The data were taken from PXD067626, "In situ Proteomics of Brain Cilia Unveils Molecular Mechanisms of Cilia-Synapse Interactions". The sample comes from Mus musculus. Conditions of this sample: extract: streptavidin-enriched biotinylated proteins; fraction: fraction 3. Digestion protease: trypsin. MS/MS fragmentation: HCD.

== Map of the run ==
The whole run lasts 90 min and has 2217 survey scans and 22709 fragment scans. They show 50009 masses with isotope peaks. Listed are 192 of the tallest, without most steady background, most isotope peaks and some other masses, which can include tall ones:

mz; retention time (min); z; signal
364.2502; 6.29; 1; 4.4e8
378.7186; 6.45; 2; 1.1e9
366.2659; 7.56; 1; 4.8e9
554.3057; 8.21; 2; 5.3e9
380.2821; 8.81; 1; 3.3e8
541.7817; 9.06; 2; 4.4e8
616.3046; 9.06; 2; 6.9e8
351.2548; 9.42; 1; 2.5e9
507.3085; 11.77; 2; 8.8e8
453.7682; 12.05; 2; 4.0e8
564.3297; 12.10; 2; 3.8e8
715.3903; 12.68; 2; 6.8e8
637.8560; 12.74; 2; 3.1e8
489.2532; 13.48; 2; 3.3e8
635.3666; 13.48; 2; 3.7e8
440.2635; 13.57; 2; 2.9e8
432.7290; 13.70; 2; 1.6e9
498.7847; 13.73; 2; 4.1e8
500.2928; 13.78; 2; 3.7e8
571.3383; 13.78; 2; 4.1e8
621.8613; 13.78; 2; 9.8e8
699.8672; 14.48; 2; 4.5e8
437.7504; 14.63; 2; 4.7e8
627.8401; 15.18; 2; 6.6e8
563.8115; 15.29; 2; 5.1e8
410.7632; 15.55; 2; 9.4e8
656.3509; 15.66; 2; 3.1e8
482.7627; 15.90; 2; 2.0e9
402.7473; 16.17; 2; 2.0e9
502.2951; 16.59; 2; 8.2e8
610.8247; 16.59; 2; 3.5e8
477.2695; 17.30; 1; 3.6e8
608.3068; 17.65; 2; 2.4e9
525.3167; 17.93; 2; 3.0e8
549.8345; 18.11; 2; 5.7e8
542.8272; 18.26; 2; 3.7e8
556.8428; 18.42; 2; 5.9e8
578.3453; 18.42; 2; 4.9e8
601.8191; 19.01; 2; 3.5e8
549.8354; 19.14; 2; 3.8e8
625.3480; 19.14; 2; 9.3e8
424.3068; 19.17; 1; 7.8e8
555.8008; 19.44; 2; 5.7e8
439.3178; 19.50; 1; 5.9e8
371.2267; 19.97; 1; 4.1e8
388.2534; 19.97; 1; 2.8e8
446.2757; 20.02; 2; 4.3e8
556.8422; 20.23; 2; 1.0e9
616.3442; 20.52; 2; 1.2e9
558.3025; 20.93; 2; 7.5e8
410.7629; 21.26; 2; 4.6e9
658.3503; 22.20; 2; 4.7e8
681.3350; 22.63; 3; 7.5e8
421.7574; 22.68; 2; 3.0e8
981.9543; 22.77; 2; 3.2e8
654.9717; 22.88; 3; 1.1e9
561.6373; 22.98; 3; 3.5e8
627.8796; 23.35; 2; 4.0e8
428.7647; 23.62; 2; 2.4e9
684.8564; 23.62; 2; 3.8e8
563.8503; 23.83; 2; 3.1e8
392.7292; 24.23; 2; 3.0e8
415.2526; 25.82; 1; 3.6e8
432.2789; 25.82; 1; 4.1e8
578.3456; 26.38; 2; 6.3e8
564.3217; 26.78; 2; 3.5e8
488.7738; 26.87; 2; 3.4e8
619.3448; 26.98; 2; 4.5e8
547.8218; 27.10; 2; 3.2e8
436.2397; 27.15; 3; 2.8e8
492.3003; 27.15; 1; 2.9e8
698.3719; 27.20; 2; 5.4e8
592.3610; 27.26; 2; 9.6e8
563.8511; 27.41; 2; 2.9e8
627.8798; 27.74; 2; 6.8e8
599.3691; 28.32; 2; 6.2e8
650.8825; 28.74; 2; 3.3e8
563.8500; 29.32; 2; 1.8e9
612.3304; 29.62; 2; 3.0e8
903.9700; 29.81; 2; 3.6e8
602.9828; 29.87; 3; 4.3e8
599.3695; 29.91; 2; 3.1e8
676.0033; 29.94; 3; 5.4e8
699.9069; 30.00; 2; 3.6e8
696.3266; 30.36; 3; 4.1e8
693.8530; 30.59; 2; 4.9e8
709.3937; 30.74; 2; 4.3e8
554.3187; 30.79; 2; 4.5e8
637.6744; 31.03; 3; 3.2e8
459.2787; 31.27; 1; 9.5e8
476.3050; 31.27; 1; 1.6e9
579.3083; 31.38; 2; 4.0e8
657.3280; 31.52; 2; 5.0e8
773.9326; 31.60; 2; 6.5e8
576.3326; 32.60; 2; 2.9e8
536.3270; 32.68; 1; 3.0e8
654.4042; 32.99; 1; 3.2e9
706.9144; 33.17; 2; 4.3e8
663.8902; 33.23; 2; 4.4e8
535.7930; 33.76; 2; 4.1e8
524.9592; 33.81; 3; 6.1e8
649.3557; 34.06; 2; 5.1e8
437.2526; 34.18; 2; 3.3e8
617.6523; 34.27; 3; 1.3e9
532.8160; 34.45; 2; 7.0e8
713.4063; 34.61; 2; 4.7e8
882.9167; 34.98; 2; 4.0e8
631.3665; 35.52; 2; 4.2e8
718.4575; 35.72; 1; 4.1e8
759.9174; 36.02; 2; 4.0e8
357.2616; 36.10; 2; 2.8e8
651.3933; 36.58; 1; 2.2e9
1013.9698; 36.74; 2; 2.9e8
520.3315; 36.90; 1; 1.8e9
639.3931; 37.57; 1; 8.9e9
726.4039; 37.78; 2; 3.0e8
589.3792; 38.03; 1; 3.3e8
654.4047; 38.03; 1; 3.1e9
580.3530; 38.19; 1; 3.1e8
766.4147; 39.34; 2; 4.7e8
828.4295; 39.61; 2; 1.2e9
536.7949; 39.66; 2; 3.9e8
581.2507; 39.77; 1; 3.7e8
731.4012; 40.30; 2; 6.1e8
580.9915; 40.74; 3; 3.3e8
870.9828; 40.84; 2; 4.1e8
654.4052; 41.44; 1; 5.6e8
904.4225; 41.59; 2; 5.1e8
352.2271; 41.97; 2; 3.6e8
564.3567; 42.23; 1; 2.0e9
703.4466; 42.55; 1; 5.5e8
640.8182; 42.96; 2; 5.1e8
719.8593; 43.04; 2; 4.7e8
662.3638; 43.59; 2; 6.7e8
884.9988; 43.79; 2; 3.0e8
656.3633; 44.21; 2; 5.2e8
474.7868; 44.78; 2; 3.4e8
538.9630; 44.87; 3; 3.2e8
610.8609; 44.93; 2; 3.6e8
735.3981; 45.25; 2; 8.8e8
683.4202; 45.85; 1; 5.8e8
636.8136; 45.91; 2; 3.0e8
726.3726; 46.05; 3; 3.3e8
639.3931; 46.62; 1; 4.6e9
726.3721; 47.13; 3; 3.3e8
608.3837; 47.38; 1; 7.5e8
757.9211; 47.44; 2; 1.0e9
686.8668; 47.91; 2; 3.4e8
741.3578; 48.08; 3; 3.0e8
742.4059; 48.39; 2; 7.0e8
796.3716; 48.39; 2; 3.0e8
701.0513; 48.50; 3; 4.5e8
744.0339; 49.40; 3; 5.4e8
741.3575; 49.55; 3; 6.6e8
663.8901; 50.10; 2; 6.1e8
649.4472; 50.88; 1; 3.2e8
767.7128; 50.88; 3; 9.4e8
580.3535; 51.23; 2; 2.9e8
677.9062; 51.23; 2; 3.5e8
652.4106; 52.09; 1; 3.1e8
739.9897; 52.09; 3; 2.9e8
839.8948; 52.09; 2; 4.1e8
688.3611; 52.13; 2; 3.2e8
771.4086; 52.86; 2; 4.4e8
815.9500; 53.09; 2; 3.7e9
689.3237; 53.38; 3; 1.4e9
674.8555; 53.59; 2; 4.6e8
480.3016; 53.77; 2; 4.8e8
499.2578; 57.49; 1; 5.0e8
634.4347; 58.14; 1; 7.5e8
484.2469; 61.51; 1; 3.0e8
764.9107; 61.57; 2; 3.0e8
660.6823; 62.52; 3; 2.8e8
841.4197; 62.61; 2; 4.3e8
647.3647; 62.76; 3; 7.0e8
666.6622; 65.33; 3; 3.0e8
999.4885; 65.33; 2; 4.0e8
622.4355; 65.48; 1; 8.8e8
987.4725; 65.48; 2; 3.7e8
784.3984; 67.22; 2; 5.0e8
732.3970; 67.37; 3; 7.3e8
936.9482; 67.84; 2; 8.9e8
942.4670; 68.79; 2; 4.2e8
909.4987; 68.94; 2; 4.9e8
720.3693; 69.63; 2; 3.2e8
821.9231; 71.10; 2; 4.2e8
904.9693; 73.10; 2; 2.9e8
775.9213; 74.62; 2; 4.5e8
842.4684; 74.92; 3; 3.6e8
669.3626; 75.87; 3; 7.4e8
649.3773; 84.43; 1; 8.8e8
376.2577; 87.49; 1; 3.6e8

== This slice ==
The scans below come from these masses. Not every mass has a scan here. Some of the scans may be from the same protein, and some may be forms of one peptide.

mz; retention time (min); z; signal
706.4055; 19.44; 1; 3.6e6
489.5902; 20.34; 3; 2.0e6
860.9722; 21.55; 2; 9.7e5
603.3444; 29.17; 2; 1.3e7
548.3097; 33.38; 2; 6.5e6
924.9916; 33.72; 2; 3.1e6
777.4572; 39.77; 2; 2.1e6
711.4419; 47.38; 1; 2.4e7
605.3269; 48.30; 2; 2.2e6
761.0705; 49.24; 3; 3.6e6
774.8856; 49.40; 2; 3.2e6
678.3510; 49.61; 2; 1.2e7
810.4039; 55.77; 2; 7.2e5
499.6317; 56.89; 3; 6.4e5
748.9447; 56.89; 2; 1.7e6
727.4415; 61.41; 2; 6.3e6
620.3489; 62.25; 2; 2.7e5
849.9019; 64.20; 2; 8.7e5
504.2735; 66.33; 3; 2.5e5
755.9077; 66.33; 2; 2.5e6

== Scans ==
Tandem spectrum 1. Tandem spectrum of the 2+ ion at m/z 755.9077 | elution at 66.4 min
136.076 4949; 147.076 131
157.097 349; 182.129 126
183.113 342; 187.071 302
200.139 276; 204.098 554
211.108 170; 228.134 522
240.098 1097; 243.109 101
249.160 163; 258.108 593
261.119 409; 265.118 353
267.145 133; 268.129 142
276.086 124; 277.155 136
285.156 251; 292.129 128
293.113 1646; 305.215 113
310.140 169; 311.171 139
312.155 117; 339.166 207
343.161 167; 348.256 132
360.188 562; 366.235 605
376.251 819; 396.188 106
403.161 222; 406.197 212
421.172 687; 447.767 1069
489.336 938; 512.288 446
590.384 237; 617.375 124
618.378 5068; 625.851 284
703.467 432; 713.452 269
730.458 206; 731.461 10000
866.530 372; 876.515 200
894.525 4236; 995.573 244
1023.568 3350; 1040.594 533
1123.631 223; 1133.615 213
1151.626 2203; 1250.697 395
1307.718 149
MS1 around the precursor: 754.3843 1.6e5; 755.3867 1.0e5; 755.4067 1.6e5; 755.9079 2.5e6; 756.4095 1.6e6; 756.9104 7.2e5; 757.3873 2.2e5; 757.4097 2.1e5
Identified fragments: b4 (731.461), b3 (618.378), immonium Y (136.076), b5 (894.525), b6 (1023.568), b7 (1151.626), internal-YE (293.113), internal-EQ-H2O (240.098), b2 (489.336), b1 (376.251), internal-YEQ (421.172), internal-EQ (258.108), y4 (360.188), y2 (204.098), internal-QV (228.134), a4 (703.467), y3 (261.119), b8 (1250.697), a5 (866.530), internal-YE-CO (265.118), internal-VG (157.097), y2-NH3 (187.071), internal-QV-CO (200.139), b4-H2O (713.452), internal-QVG (285.156), a6 (995.573), a3 (590.384), a7 (1123.631), internal-YEQ-H2O (403.161), b7-H2O (1133.615), internal-EIY (406.197), b5-H2O (876.515), y4-NH3 (343.161), internal-IY-CO (249.160), b9 (1307.718), internal-IY (277.155), a1 (348.256), cleaved tag (305.215), y3-H2O (243.109)
First choice: (tmtpro)-AIEIYEQVGAN
How sure: very strong, 99%
Source protein: Beta-soluble NSF attachment protein (Napb, P28663)

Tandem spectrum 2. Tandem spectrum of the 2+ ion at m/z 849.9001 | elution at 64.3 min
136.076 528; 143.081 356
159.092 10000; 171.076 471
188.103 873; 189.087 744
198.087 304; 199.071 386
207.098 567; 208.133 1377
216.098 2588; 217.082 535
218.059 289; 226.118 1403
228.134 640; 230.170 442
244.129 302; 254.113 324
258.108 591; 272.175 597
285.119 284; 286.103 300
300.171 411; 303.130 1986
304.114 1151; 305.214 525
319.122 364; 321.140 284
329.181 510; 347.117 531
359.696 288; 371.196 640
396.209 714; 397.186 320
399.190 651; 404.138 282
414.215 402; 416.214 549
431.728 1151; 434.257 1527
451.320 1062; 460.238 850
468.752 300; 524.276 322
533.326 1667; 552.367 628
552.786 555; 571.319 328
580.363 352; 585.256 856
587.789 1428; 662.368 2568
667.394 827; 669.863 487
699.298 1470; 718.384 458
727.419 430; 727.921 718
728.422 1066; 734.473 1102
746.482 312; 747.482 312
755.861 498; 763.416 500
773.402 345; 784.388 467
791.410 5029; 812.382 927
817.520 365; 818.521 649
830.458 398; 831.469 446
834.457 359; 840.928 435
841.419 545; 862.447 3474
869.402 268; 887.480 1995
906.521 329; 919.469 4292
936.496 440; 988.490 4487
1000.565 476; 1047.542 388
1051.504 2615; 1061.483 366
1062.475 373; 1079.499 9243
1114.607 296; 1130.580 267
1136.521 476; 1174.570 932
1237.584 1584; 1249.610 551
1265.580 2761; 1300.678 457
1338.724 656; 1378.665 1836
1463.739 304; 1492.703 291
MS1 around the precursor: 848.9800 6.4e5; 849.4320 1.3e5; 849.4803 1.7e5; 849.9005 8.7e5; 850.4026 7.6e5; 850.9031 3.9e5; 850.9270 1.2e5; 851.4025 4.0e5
Identified fragments: immonium W (159.092), b7 (1079.499), b4 (791.410), b6 (919.469), b5 (862.447), b8 (1265.580), a7 (1051.504), internal-NT (216.098), b3 (662.368), y3-H2O (303.130), b9 (1378.665), b2 (533.326), a8 (1237.584), b1 (434.257), y3-NH3 (304.114), internal-NT-CO (188.103), y2-H2O (189.087), internal-LN (228.134), internal-WL-CO (272.175), internal-EAG (258.108), y2 (207.098), y4-H2O (416.214), internal-C(cam)W (347.117), cleaved tag (305.214), internal-LNT (329.181), a4 (763.416), internal-WL (300.171), internal-WLN (414.215), b7-H2O (1061.483), internal-C(cam)W-CO (319.122), a5 (834.457), b4-H2O (773.402), internal-NT-H2O (198.087), b10 (1492.703), internal-GC(cam) (218.059), y3 (321.140), internal-GC(cam)W (404.138)
First choice: (tmtpro)-EVEEAGC(cam)WLNTS
How sure: very strong, 99%
Source protein: Josephin-2 (Josd2, Q9CR30)

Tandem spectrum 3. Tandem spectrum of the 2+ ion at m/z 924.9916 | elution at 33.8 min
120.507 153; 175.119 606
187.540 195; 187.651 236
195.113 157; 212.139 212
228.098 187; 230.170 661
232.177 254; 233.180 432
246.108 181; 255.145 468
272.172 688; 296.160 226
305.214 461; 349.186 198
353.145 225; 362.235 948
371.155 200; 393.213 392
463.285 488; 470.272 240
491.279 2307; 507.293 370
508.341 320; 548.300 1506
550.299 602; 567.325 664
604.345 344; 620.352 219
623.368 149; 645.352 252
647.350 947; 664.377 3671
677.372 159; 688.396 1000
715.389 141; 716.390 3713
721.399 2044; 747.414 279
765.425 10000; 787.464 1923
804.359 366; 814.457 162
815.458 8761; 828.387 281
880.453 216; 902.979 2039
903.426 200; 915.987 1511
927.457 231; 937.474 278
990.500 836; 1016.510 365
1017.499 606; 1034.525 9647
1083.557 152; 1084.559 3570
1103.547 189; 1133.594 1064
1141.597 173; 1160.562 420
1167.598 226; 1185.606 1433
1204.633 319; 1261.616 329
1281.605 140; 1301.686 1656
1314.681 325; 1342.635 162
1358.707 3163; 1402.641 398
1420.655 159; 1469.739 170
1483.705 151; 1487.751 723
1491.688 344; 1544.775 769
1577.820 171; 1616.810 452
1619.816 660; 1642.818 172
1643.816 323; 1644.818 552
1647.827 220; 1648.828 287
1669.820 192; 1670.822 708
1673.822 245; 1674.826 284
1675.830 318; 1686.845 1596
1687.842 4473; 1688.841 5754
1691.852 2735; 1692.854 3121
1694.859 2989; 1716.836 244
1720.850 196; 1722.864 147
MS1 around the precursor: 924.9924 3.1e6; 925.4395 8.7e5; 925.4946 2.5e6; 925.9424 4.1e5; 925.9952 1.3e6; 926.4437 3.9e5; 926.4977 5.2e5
Identified fragments: y7 (765.425), y10 (1034.525), b6 (815.458), b5 (716.390), y6 (664.377), b9 (1084.559), y14 (1358.707), b2 (491.279), a6 (787.464), y13 (1301.686), parent-H2O++ (915.987), b3 (548.300), b10 (1185.606), y11 (1133.594), a5 (688.396), b1 (362.235), y6-NH3 (647.350), y15 (1487.751), y2 (272.172), y5 (567.325), y1 (175.119), y10-NH3 (1017.499), y5-NH3 (550.299), a2 (463.285), y2-NH3 (255.145), cleaved tag (305.214), internal-TPPP (393.213), y10-H2O (1016.510), y12 (1204.633), y7-H2O (747.414), y9 (937.474), b4 (645.352), y4 (470.272), internal-TPP (296.160), b10-H2O (1167.598), y8 (880.453), internal-PGDT (371.155), b14 (1577.820), y15-H2O (1469.739), internal-PP (195.113)
First choice: (tmtpro)-GEGPAVPGDTPPPTPR
How sure: very strong, 99%
Source protein: Liprin-alpha-3 (Ppfia3, P60469)

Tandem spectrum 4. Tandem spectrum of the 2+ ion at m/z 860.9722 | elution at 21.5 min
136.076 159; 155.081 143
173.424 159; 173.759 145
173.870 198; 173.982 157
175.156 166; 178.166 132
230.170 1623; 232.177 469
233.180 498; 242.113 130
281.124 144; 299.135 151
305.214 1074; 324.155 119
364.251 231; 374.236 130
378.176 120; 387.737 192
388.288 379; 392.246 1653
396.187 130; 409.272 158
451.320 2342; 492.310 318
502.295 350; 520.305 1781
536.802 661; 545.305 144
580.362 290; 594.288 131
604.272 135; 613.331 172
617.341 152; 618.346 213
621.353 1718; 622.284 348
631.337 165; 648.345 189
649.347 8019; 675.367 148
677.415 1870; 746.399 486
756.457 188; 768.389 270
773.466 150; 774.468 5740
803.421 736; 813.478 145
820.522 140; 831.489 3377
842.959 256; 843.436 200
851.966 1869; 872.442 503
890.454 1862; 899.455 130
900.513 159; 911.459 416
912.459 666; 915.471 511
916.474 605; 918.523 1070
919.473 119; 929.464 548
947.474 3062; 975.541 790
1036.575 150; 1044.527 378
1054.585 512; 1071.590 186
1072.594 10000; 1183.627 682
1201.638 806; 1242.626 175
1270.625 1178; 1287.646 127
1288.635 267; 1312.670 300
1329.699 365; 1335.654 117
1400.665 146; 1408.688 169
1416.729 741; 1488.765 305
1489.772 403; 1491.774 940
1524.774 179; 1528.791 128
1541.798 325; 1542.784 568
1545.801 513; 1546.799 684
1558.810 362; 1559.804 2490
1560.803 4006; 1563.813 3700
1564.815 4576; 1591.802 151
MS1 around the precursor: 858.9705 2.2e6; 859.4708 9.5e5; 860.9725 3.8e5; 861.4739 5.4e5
Identified fragments: y8 (1072.594), b3 (649.347), y4 (774.468), y5 (831.489), b7 (947.474), y1 (451.320), y3 (677.415), parent-H2O++ (851.966), b6 (890.454), b2 (520.305), a3 (621.353), b1 (392.246), b10 (1270.625), cleaved tag (305.214), y6 (918.523), y9 (1201.638), y7 (975.541), b5 (803.421), y9-H2O (1183.627), y8++ (536.802), b7-H2O (929.464), y8-H2O (1054.585), b6-H2O (872.442), b4 (746.399), b8 (1044.527), y10 (1329.699), b2-H2O (502.295), a2 (492.310), y10-NH3 (1312.670), y2 (580.362), a1 (364.251), y4-H2O (756.457), a10 (1242.626), b3-H2O (631.337), y6-H2O (900.513), internal-PGSG (299.135), y5-H2O (813.478), internal-PG (155.081), internal-PGS (242.113), internal-PGSGP (396.187), internal-PPE (324.155)
First choice: (tmtpro)-SQEPGSGPPEK(tmtpro)
How sure: very strong, 99%
Source protein: Somatostatin receptor type 3 (Sstr3, P30935)

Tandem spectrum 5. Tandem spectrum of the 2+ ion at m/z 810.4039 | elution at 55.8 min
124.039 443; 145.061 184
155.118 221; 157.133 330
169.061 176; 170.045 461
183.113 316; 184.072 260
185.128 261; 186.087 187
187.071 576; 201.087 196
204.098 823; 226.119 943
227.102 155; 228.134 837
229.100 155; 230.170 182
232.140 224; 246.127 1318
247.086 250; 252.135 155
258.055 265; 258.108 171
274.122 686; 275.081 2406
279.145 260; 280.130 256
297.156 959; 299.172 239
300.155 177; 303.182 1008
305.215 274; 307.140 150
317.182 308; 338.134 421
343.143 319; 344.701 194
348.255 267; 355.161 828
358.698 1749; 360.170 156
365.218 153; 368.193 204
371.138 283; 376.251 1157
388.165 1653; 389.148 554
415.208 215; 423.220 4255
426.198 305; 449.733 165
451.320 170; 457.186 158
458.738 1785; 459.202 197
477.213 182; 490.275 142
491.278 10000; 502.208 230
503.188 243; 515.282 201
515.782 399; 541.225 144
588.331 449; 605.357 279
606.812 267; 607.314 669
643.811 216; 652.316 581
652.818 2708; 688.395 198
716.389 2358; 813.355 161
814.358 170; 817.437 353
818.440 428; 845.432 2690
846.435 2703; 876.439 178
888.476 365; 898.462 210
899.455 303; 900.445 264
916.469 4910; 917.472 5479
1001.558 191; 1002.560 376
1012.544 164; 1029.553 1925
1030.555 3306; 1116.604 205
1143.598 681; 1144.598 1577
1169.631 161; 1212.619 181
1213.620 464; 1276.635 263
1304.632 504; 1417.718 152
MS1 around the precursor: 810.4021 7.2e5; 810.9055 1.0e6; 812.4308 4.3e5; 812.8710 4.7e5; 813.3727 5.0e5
Identified fragments: b2 (491.278), b6 13C (917.472), b6 (916.469), b5 13C (846.435), b5 (845.432), b4 (716.389), b7 (1029.553), internal-INC(cam) (388.165), b1 (376.251), internal-PQE (355.161), y2 (204.098), b8 (1143.598), y2-NH3 (187.071), b3 (588.331), a6 (888.476), a5 (817.437), y3 (317.182), internal-PQEA (426.198), cleaved tag (305.215), a1 (348.255), y3-H2O (299.172), internal-NC(cam)LN (502.208), b6-H2O (898.462), a4 (688.395), y4-H2O (459.202), a7 (1001.558), y2-H2O (186.087), y4 (477.213), y3-NH3 (300.155)
First choice: (tmtpro)-ADPQEAINC(cam)LNA
How sure: very strong, 99%
Source protein: Beta-soluble NSF attachment protein (Napb, P28663)

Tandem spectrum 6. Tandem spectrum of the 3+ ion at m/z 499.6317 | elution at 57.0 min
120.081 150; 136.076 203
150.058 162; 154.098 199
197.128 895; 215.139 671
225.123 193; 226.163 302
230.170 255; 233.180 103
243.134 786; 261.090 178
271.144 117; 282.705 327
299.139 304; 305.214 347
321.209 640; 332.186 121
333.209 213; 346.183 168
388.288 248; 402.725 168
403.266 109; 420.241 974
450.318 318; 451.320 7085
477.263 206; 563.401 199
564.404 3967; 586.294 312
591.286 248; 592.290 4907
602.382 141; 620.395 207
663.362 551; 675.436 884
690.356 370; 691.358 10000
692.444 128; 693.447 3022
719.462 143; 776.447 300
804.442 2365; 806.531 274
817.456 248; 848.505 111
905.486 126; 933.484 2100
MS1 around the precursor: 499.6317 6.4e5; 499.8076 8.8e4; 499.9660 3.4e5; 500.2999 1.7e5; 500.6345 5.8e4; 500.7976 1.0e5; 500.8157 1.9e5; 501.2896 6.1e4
Identified fragments: b4 (691.358), y1 (451.320), b3 (592.290), y2 (564.404), y3 (693.447), b5 (804.442), b6 (933.484), b1 (420.241), y3-H2O (675.436), internal-IE (243.134), internal-IE-CO (215.139), a4 (663.362), cleaved tag (305.214), y2++ (282.705), y1++ (226.163), a5 (776.447), y4 (806.531), b2 (477.263), internal-IE-H2O (225.123), a6 (905.486)
First choice: (tmtpro)-N(deam)GDVIELK(tmtpro)
How sure: very strong, 99%
Source protein: Tyrosine-protein phosphatase non-receptor type 11 (Ptpn11, P35235)

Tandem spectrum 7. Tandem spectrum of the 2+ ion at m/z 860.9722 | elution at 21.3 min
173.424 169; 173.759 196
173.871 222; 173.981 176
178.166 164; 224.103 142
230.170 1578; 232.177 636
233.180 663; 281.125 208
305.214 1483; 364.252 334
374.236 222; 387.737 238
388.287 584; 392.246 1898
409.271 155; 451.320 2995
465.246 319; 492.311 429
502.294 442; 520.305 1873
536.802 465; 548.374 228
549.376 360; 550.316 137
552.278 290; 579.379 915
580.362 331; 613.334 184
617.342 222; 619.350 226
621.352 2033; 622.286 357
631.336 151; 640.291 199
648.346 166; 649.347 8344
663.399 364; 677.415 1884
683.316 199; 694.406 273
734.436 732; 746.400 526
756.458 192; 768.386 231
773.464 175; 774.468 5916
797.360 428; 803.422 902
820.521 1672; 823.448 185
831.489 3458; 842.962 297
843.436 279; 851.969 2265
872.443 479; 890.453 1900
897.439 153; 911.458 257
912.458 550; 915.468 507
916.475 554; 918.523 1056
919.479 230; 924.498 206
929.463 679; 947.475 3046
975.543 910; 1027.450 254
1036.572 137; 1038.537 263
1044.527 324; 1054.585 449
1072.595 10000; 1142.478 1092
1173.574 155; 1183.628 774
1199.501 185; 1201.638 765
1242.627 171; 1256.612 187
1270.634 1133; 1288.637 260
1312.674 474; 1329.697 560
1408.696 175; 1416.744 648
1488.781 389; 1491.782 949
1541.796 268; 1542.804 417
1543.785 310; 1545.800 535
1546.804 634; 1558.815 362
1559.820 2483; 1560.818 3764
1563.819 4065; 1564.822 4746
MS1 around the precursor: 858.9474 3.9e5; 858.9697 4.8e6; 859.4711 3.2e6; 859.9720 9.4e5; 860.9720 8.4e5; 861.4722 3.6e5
Same precursor as scan 4 and at about the same time. Shared peaks include scan 4's y4, y5, y6, y7, y8, y8++, y9 and y10.
Identified fragments: y8 (1072.595), b3 (649.347), y4 (774.468), y5 (831.489), b7 (947.475), y1 (451.320), parent-H2O++ (851.969), a3 (621.352), b6 (890.453), b1 (392.246), y3 (677.415), b2 (520.305), cleaved tag (305.214), b10 (1270.634), y6 (918.523), y7 (975.543), b5 (803.422), y9-H2O (1183.628), y9 (1201.638), b7-H2O (929.463), y10 (1329.697), b4 (746.400), b6-H2O (872.443), y10-NH3 (1312.674), y8++ (536.802), y8-H2O (1054.585), b2-H2O (502.294), a2 (492.311), a1 (364.252), y2 (580.362), b8 (1044.527), a7 (919.479), y4-H2O (756.458), a10 (1242.627), b3-H2O (631.336)
First choice: (tmtpro)-SQEPGSGPPEK(tmtpro)
How sure: very strong, 99%
Source protein: Somatostatin receptor type 3 (Sstr3, P30935)

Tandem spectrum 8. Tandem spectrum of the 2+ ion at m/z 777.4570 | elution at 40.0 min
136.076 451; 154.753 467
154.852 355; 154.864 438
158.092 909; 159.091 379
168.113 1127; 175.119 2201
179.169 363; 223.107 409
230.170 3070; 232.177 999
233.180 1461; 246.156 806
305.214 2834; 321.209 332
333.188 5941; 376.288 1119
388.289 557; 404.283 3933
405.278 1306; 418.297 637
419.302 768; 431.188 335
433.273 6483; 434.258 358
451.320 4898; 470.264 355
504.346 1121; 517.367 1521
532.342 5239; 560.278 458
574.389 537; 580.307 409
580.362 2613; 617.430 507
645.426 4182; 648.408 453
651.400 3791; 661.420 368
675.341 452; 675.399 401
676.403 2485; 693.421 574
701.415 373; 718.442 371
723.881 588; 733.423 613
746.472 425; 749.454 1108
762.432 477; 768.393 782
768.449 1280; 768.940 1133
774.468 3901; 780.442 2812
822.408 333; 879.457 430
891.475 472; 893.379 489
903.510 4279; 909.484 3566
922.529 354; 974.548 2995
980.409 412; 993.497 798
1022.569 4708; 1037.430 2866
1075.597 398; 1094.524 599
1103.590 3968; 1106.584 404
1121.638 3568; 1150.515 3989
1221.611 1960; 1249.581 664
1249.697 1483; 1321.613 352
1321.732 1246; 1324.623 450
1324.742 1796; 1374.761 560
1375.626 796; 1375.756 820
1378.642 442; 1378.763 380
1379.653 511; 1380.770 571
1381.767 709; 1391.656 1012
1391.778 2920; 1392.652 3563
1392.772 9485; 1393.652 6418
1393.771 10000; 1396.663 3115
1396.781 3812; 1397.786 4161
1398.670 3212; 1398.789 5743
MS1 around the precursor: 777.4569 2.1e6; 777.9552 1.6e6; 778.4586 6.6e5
Identified fragments: b1 (433.273), b2 (532.342), y1 (451.320), y6 (1022.569), b5 (903.510), b3 (645.426), b7 (1103.590), b4 (774.468), y3 (651.400), y7 (1121.638), y5 (909.484), b6 (974.548), cleaved tag (305.214), y4 (780.442), y2 (580.362), a1 (405.278), parent-H2O++ (768.449), parent-NH3++ (768.940), a2 (504.346), a3 (617.430), y4-H2O (762.432), y5-H2O (891.475), a4 (746.472), a7 (1075.597)
First choice: (tmtpro)-QVIEEAEK(tmtpro)
How sure: very strong, 99%
Source protein: Diacylglycerol kinase eta (Dgkh, D3YXJ0)

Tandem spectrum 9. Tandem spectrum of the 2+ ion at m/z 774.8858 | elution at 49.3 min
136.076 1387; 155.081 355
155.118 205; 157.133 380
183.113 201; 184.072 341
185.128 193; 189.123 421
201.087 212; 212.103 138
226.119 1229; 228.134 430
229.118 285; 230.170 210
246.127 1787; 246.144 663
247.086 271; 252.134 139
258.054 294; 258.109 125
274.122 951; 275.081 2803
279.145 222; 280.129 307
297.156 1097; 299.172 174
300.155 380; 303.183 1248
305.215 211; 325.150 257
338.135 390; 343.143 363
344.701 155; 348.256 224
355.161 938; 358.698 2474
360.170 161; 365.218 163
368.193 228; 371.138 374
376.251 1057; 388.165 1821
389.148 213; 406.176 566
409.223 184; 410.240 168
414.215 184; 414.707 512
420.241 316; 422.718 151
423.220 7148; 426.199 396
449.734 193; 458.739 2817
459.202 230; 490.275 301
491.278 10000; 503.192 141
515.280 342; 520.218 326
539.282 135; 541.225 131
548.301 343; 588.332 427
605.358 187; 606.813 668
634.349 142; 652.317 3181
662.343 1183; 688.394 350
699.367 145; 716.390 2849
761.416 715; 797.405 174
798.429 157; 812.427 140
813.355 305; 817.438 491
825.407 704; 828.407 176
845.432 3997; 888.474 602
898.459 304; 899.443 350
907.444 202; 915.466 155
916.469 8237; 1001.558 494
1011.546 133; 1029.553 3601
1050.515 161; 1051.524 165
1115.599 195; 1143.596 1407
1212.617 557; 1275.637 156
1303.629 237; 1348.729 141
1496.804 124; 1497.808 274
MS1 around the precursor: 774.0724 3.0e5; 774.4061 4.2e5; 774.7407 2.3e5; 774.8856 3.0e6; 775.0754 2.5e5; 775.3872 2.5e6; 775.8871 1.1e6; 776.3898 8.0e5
Compared with scan 5, this peptide measures about 71.04 Da lighter. Recurring here: that scan's b1, b2, b3, b4, b5, b6, b7 and b8. Moved by the same mass: that scan's y3 to 246.144 (y2 here), y4 to 406.176 (y3 here).
Identified fragments: b2 (491.278), b6 (916.469), b5 (845.432), b7 (1029.553), b4 (716.390), internal-NC(cam) (275.081), y3-H2O (388.165), internal-C(cam)L-CO (246.127), b8 (1143.596), internal-PQ (226.119), b1 (376.251), internal-C(cam)L (274.122), internal-PQE (355.161), y2 (246.144), a6 (888.474), y3 (406.176), a7 (1001.558), a5 (817.438), y2-H2O (228.134), b3 (588.332), internal-PQEA (426.199), internal-AI-CO (157.133), a4 (688.394), b6-NH3 (899.443), y4 (520.218), b6-H2O (898.459), y2-NH3 (229.118), internal-NC(cam)-CO (247.086), b9 (1303.629), internal-AINC(cam) (459.202), a1 (348.256), y3-NH3 (389.148), internal-EA (201.087), cleaved tag (305.215), a8 (1115.599), internal-AI (185.128), b5-NH3 (828.407), internal-AIN (299.172), a9 (1275.637), b4-NH3 (699.367), y4-NH3 (503.192), internal-PQEAI (539.282), b7-H2O (1011.546), internal-QE (258.109)
First choice: (tmtpro)-ADPQEAINC(cam)LN
How sure: very strong, 99%
Source protein: Beta-soluble NSF attachment protein (Napb, P28663)

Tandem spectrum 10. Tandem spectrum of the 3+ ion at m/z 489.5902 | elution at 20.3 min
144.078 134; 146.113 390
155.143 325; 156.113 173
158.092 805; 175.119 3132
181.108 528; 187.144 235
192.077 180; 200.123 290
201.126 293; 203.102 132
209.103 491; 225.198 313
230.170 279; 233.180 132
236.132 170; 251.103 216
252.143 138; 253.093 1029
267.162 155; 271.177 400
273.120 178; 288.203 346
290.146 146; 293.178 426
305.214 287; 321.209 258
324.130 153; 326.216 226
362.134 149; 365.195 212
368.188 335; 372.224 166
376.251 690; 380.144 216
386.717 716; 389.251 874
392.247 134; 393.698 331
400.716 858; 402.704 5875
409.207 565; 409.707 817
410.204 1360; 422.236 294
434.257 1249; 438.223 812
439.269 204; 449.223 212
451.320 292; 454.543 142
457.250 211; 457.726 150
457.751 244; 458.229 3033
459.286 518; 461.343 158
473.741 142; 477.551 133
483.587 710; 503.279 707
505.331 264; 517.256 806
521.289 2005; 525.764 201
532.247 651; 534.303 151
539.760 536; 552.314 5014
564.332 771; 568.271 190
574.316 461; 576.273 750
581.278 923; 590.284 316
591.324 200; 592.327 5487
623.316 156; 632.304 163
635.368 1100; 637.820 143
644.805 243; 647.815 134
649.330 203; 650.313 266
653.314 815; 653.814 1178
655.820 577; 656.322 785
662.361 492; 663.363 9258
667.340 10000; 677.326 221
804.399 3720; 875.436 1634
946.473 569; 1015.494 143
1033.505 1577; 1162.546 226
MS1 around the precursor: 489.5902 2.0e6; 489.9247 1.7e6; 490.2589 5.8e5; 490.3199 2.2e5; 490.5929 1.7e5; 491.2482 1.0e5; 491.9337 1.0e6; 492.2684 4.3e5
Identified fragments: y5 (667.340), b4 (663.363), y6++ (402.704), b3 (592.327), y4 (552.314), y6 (804.399), y1 (175.119), b6++ (458.229), b2 (521.289), y7 (875.436), y9 (1033.505), b1 (434.257), a4 (635.368), internal-HD (253.093), b8-H2O++ (581.278), y3 (389.251), b5++ (400.716), y7++ (438.223), y9++ (517.256), y1-NH3 (158.092), a3 (564.332), parent-H2O+++ (483.587), b2-H2O (503.279), y8 (946.473), b7++ (539.760), internal-AH-CO (181.108), internal-AH (209.103), b3-H2O (574.316), y2-NH3 (271.177), y2 (288.203), y6-H2O++ (393.698), b8++ (590.284), cleaved tag (305.214), y5-NH3 (650.313), internal-DYT (380.144), b6-H2O++ (449.223), y5-H2O (649.330), y3-NH3 (372.224), internal-AHD (324.130), y4-H2O (534.303), internal-DYT-H2O (362.134), y9-H2O (1015.494), b9-H2O++ (637.820), y8++ (473.741)
First choice: (tmtpro)-ESAAHDYTLR
How sure: very strong, 99%
Source protein: Tyrosine-protein phosphatase non-receptor type 11 (Ptpn11, P35235)

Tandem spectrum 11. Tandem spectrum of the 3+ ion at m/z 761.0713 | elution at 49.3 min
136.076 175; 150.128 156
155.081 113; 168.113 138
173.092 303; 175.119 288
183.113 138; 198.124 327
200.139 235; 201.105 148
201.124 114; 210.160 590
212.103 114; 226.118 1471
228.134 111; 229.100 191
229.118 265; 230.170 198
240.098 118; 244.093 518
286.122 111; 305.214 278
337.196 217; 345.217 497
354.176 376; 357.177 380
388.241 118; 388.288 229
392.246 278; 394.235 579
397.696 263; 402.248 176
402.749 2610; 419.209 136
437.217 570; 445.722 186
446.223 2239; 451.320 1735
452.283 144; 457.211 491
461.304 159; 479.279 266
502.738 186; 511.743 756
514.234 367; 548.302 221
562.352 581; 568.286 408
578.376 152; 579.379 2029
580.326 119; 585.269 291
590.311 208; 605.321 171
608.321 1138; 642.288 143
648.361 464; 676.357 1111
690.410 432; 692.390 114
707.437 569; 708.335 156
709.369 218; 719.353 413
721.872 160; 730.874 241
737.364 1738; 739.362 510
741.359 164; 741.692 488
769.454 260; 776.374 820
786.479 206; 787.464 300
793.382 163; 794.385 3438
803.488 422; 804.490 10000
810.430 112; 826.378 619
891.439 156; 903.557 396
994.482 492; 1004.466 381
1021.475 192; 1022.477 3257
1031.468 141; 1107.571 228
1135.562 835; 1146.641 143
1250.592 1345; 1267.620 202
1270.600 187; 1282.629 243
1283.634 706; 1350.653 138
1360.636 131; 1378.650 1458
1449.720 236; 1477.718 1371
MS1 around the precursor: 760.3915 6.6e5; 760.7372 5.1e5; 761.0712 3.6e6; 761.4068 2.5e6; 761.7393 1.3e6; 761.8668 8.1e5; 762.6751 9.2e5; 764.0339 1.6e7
Identified fragments: y4 (804.490), b5 (794.385), b7 (1022.477), y4++ (402.749), y2 (579.379), b4 (737.364), y1 (451.320), internal-PQ (226.118), b10 (1378.650), b11 (1477.718), b9 (1250.592), b3 (608.321), b8 (1135.562), b5-H2O (776.374), y2-NH3 (562.352), y4-NH3++ (394.235), y3 (707.437), internal-DQ (244.093), a7 (994.482), internal-PMLD (457.211), y3-NH3 (690.410), b4-H2O (719.353), y5 (903.557), b7-H2O (1004.466), internal-LDQ (357.177), internal-PQQ (354.176), internal-PQ-CO (198.124), y4-NH3 (787.464), internal-PMLDQ (585.269), cleaved tag (305.214), b1 (392.246), b2 (479.279), internal-LD (229.118), a11 (1449.720), internal-QV-CO (200.139), a8 (1107.571), a4 (709.369), b3-H2O (590.311), y4-H2O (786.479), internal-PM (229.100), b6 (891.439), internal-PM-CO (201.105), y5++ (452.283), y7 (1146.641), a10 (1350.653), b10-H2O (1360.636), a3 (580.326), internal-LD-CO (201.124), internal-GP (155.081), internal-QV (228.134), internal-GPM (286.122)
First choice: (tmtpro)-SSEEGPMLDQVPQQK(tmtpro)
How sure: very strong, 99%
Source protein: Microtubule-associated protein (Map4, E9PZ43)

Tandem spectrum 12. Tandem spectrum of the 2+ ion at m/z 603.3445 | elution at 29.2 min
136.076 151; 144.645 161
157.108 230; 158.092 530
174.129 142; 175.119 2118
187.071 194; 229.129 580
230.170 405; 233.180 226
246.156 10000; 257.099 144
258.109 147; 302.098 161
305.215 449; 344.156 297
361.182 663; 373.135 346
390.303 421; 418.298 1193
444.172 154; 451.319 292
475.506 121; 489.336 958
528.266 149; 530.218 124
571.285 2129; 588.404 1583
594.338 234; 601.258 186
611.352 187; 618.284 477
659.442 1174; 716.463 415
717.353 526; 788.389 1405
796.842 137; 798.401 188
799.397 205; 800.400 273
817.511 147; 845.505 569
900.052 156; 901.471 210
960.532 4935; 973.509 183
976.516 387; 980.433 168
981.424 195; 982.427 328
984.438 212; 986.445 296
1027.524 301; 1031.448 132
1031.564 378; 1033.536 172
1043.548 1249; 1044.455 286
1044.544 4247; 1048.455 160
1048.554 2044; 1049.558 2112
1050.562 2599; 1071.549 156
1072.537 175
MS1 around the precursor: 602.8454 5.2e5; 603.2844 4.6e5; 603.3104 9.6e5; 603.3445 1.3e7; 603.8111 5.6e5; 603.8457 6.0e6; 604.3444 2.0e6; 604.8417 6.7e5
Identified fragments: y2 (246.156), b7 (960.532), y1 (175.119), b3 (588.404), y8 (788.389), b1 (418.298), b4 (659.442), b2 (489.336), y3 (361.182), y2-NH3 (229.129), b6 (845.505), y1-NH3 (158.092), y7 (717.353), y6 (618.284), cleaved tag (305.215), a1 (390.303), b5 (716.463), b8 (1031.564), internal-AGED (373.135), y3-NH3 (344.156), parent-H2O++ (594.338), y1-H2O (157.108), internal-GE (187.071), y6-NH3 (601.258), internal-GED (302.098), internal-AGE (258.109), a6 (817.511), y5-NH3 (530.218)
First choice: (tmtpro)-LAVAGEDAR
How sure: very strong, 99%
Source protein: Coronin-7 (Coro7, Q9D2V7)

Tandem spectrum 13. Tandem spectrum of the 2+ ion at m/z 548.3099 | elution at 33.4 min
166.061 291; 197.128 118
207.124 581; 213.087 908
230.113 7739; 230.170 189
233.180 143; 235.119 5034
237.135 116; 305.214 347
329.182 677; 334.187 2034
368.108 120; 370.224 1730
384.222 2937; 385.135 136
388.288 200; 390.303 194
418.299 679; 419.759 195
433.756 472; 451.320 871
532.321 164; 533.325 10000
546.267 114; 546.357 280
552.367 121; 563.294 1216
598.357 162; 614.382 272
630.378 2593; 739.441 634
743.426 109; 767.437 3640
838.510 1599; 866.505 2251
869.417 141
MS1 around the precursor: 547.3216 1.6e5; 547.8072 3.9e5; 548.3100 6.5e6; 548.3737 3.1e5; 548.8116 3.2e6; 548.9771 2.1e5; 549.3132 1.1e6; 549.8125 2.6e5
Identified fragments: b2 (533.325), y2 (230.113), internal-PH (235.119), b4 (767.437), b4++ (384.222), b3 (630.378), b5 (866.505), internal-PHV (334.187), a5 (838.510), y5 (563.294), y2-NH3 (213.087), b1 (418.299), y3 (329.182), a4 (739.441), internal-PH-CO (207.124), b5++ (433.756), cleaved tag (305.214), a1 (390.303), internal-VP (197.128), internal-HV (237.135), y5-NH3 (546.267)
First choice: (tmtpro)-IDPHVPN
How sure: strong, 95%
Source protein: Glutathione S-transferase LANCL1 (Lancl1, O89112)

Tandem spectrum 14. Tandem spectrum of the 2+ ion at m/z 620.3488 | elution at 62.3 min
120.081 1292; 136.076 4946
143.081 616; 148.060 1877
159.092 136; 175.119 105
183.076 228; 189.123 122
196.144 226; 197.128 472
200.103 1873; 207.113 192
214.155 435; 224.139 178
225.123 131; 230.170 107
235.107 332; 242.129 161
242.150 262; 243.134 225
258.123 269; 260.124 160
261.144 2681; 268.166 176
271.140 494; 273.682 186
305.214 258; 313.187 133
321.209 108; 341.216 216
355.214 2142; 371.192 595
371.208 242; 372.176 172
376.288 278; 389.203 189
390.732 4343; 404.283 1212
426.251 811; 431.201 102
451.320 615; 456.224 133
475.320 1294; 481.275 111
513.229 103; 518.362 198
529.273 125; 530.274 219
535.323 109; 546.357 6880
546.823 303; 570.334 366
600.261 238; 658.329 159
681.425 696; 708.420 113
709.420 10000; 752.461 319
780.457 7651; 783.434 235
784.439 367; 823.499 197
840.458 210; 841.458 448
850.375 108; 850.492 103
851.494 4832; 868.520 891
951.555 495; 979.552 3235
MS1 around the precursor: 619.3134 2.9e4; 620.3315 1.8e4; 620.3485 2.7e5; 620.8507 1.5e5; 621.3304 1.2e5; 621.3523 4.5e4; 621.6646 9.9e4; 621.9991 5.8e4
Identified fragments: b4 (709.420), b5 (780.457), b3 (546.357), immonium Y (136.076), b6 (851.494), b7 (979.552), y2 (261.144), y1 (148.060), internal-AQ (200.103), b2 (475.320), b1 (404.283), a4 (681.425), internal-AA (143.081), y3-H2O (371.192), a7 (951.555), internal-AAQ (271.140), internal-QL-CO (214.155), internal-AY (235.107), a5 (752.461), a1 (376.288), internal-QL (242.150), cleaved tag (305.214), y2-H2O (243.134), a3 (518.362), a6 (823.499), internal-AY-CO (207.113), y3 (389.203), y3-NH3 (372.176), internal-AQL (313.187)
First choice: (tmtpro)-VAAYAAQLE
How sure: very strong, 99%
Source protein: Beta-soluble NSF attachment protein (Napb, P28663)

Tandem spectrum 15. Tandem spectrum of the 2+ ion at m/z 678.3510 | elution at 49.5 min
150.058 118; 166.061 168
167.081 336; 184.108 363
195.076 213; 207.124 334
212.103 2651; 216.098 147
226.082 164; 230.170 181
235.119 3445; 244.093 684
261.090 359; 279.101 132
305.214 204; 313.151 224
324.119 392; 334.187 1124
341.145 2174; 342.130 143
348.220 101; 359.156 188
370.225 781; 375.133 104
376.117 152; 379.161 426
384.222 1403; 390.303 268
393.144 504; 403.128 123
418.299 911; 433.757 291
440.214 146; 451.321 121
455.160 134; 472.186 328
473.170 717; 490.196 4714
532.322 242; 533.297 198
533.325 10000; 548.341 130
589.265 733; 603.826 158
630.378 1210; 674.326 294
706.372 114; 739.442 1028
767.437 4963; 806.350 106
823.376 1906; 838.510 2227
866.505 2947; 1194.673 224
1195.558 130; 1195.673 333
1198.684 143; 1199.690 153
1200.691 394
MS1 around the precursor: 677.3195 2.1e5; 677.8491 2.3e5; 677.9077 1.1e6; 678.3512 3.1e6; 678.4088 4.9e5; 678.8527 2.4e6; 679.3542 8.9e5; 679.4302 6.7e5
Against scan 13, the neutral mass is about 260.08 Da heavier. Shared peaks include scan 13's b1, b2, b3, b4, b4++, b5 and b5++. Shifted by that mass: that scan's y2 to 490.196 (y4 here), y3 to 589.265 (y5 here), y5 to 823.376 (y7 here).
Identified fragments: b2 (533.325), b4 (767.437), y4 (490.196), internal-PH (235.119), b5 (866.505), internal-PN (212.103), a5 (838.510), internal-PNE (341.145), y7 (823.376), b4++ (384.222), b3 (630.378), internal-PHV (334.187), a4 (739.442), b1 (418.299), y5 (589.265), y4-NH3 (473.170), internal-NE (244.093), y3 (393.144), internal-PN-CO (184.108), y2-H2O (261.090), internal-PH-CO (207.124), y4-H2O (472.186), internal-PHVPNE (674.326), b5++ (433.757), a1 (390.303), cleaved tag (305.214), internal-NE-H2O (226.082), b8++ (603.826), y3-NH3 (376.117), internal-NE-CO (216.098), internal-VPNE (440.214), y2 (279.101), y1 (150.058), y7-NH3 (806.350), y3-H2O (375.133)
First choice: (tmtpro)-IDPHVPNEM
How sure: very strong, 99%
Source protein: Glutathione S-transferase LANCL1 (Lancl1, O89112)

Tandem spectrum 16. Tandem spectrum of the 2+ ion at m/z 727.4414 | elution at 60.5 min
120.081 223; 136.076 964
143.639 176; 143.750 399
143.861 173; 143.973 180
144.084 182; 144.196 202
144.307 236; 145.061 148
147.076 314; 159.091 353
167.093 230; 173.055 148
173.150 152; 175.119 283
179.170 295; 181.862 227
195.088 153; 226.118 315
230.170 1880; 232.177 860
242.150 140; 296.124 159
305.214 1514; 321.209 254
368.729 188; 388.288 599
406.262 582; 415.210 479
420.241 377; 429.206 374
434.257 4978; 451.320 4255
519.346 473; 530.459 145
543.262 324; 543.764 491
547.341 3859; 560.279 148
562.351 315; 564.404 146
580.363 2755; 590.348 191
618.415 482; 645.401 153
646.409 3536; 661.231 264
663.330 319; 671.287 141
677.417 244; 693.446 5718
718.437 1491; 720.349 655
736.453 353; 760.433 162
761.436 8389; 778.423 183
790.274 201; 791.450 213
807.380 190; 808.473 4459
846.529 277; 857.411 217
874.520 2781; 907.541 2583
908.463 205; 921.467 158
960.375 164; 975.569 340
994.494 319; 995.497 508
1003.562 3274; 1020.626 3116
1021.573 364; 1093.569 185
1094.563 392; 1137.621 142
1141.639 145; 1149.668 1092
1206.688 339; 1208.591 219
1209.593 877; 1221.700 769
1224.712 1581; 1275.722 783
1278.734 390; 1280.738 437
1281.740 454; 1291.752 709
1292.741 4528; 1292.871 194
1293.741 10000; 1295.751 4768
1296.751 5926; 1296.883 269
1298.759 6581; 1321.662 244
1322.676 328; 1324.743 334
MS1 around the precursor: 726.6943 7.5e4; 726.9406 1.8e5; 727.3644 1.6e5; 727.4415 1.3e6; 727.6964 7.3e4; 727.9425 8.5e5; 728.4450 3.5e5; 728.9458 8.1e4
Identified fragments: b4 (761.436), y3 (693.446), b1 (434.257), y4 (808.473), y1 (451.320), b2 (547.341), b3 (646.409), b6 (1003.562), y6 (1020.626), b5 (874.520), y2 (580.363), y5 (907.541), cleaved tag (305.214), parent-H2O++ (718.437), a1 (406.262), a3 (618.415), a2 (519.346), a6 (975.569), y2-H2O (562.351), a5 (846.529), y4-NH3 (791.450)
First choice: (tmtpro)-ELVDIEK(tmtpro)
How sure: strong, 85%
Alternatives: (tmtpro)-ELVDLEK(tmtpro) (very weak, 15%)
Source protein: Beta-soluble NSF attachment protein (Napb, P28663) (or a close relative)

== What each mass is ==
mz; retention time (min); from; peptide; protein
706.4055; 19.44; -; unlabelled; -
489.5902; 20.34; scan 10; (tmtpro)-ESAAHDYTLR; Ptpn11
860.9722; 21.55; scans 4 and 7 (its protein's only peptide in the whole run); (tmtpro)-SQEPGSGPPEK(tmtpro); Sstr3 (rests on one peptide)
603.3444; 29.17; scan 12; (tmtpro)-LAVAGEDAR; Coro7
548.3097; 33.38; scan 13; (tmtpro)-IDPHVPN; Lancl1
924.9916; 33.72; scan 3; (tmtpro)-GEGPAVPGDTPPPTPR; Ppfia3
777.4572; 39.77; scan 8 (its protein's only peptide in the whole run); (tmtpro)-QVIEEAEK(tmtpro); Dgkh (rests on one peptide)
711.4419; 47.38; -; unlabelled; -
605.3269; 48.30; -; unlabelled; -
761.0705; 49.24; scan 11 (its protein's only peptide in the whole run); (tmtpro)-SSEEGPMLDQVPQQK(tmtpro); Map4 (rests on one peptide)
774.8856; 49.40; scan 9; (tmtpro)-ADPQEAINC(cam)LN; Napb
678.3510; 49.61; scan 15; (tmtpro)-IDPHVPNEM; Lancl1
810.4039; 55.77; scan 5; (tmtpro)-ADPQEAINC(cam)LNA; Napb
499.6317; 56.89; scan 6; (tmtpro)-N(deam)GDVIELK(tmtpro); Ptpn11
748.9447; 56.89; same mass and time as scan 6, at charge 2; (tmtpro)-N(deam)GDVIELK(tmtpro); Ptpn11
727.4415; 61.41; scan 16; (tmtpro)-ELVDIEK(tmtpro); Napb (or a close relative)
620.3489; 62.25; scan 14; (tmtpro)-VAAYAAQLE; Napb
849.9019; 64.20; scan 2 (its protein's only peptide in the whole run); (tmtpro)-EVEEAGC(cam)WLNTS; Josd2 (rests on one peptide)
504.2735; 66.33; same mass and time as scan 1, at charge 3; (tmtpro)-AIEIYEQVGAN; Napb
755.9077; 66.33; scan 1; (tmtpro)-AIEIYEQVGAN; Napb

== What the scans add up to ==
- Scans 1, 5, 9, 14 and 16: 5 peptides of Beta-soluble NSF attachment protein (Napb, P28663). These scans cover residues 95-106, 134-140, 168-176 and 181-191 of its 298 residues. 1 of the peptides could also come from a close relative.
- Scans 6 and 10: 2 peptides of Tyrosine-protein phosphatase non-receptor type 11 (Ptpn11, P35235). These scans cover residues 92-99 and 390-399 of its 593 residues.
- Scans 13 and 15: 2 peptides of Glutathione S-transferase LANCL1 (Lancl1, O89112). These scans cover residues 143-151 of its 399 residues.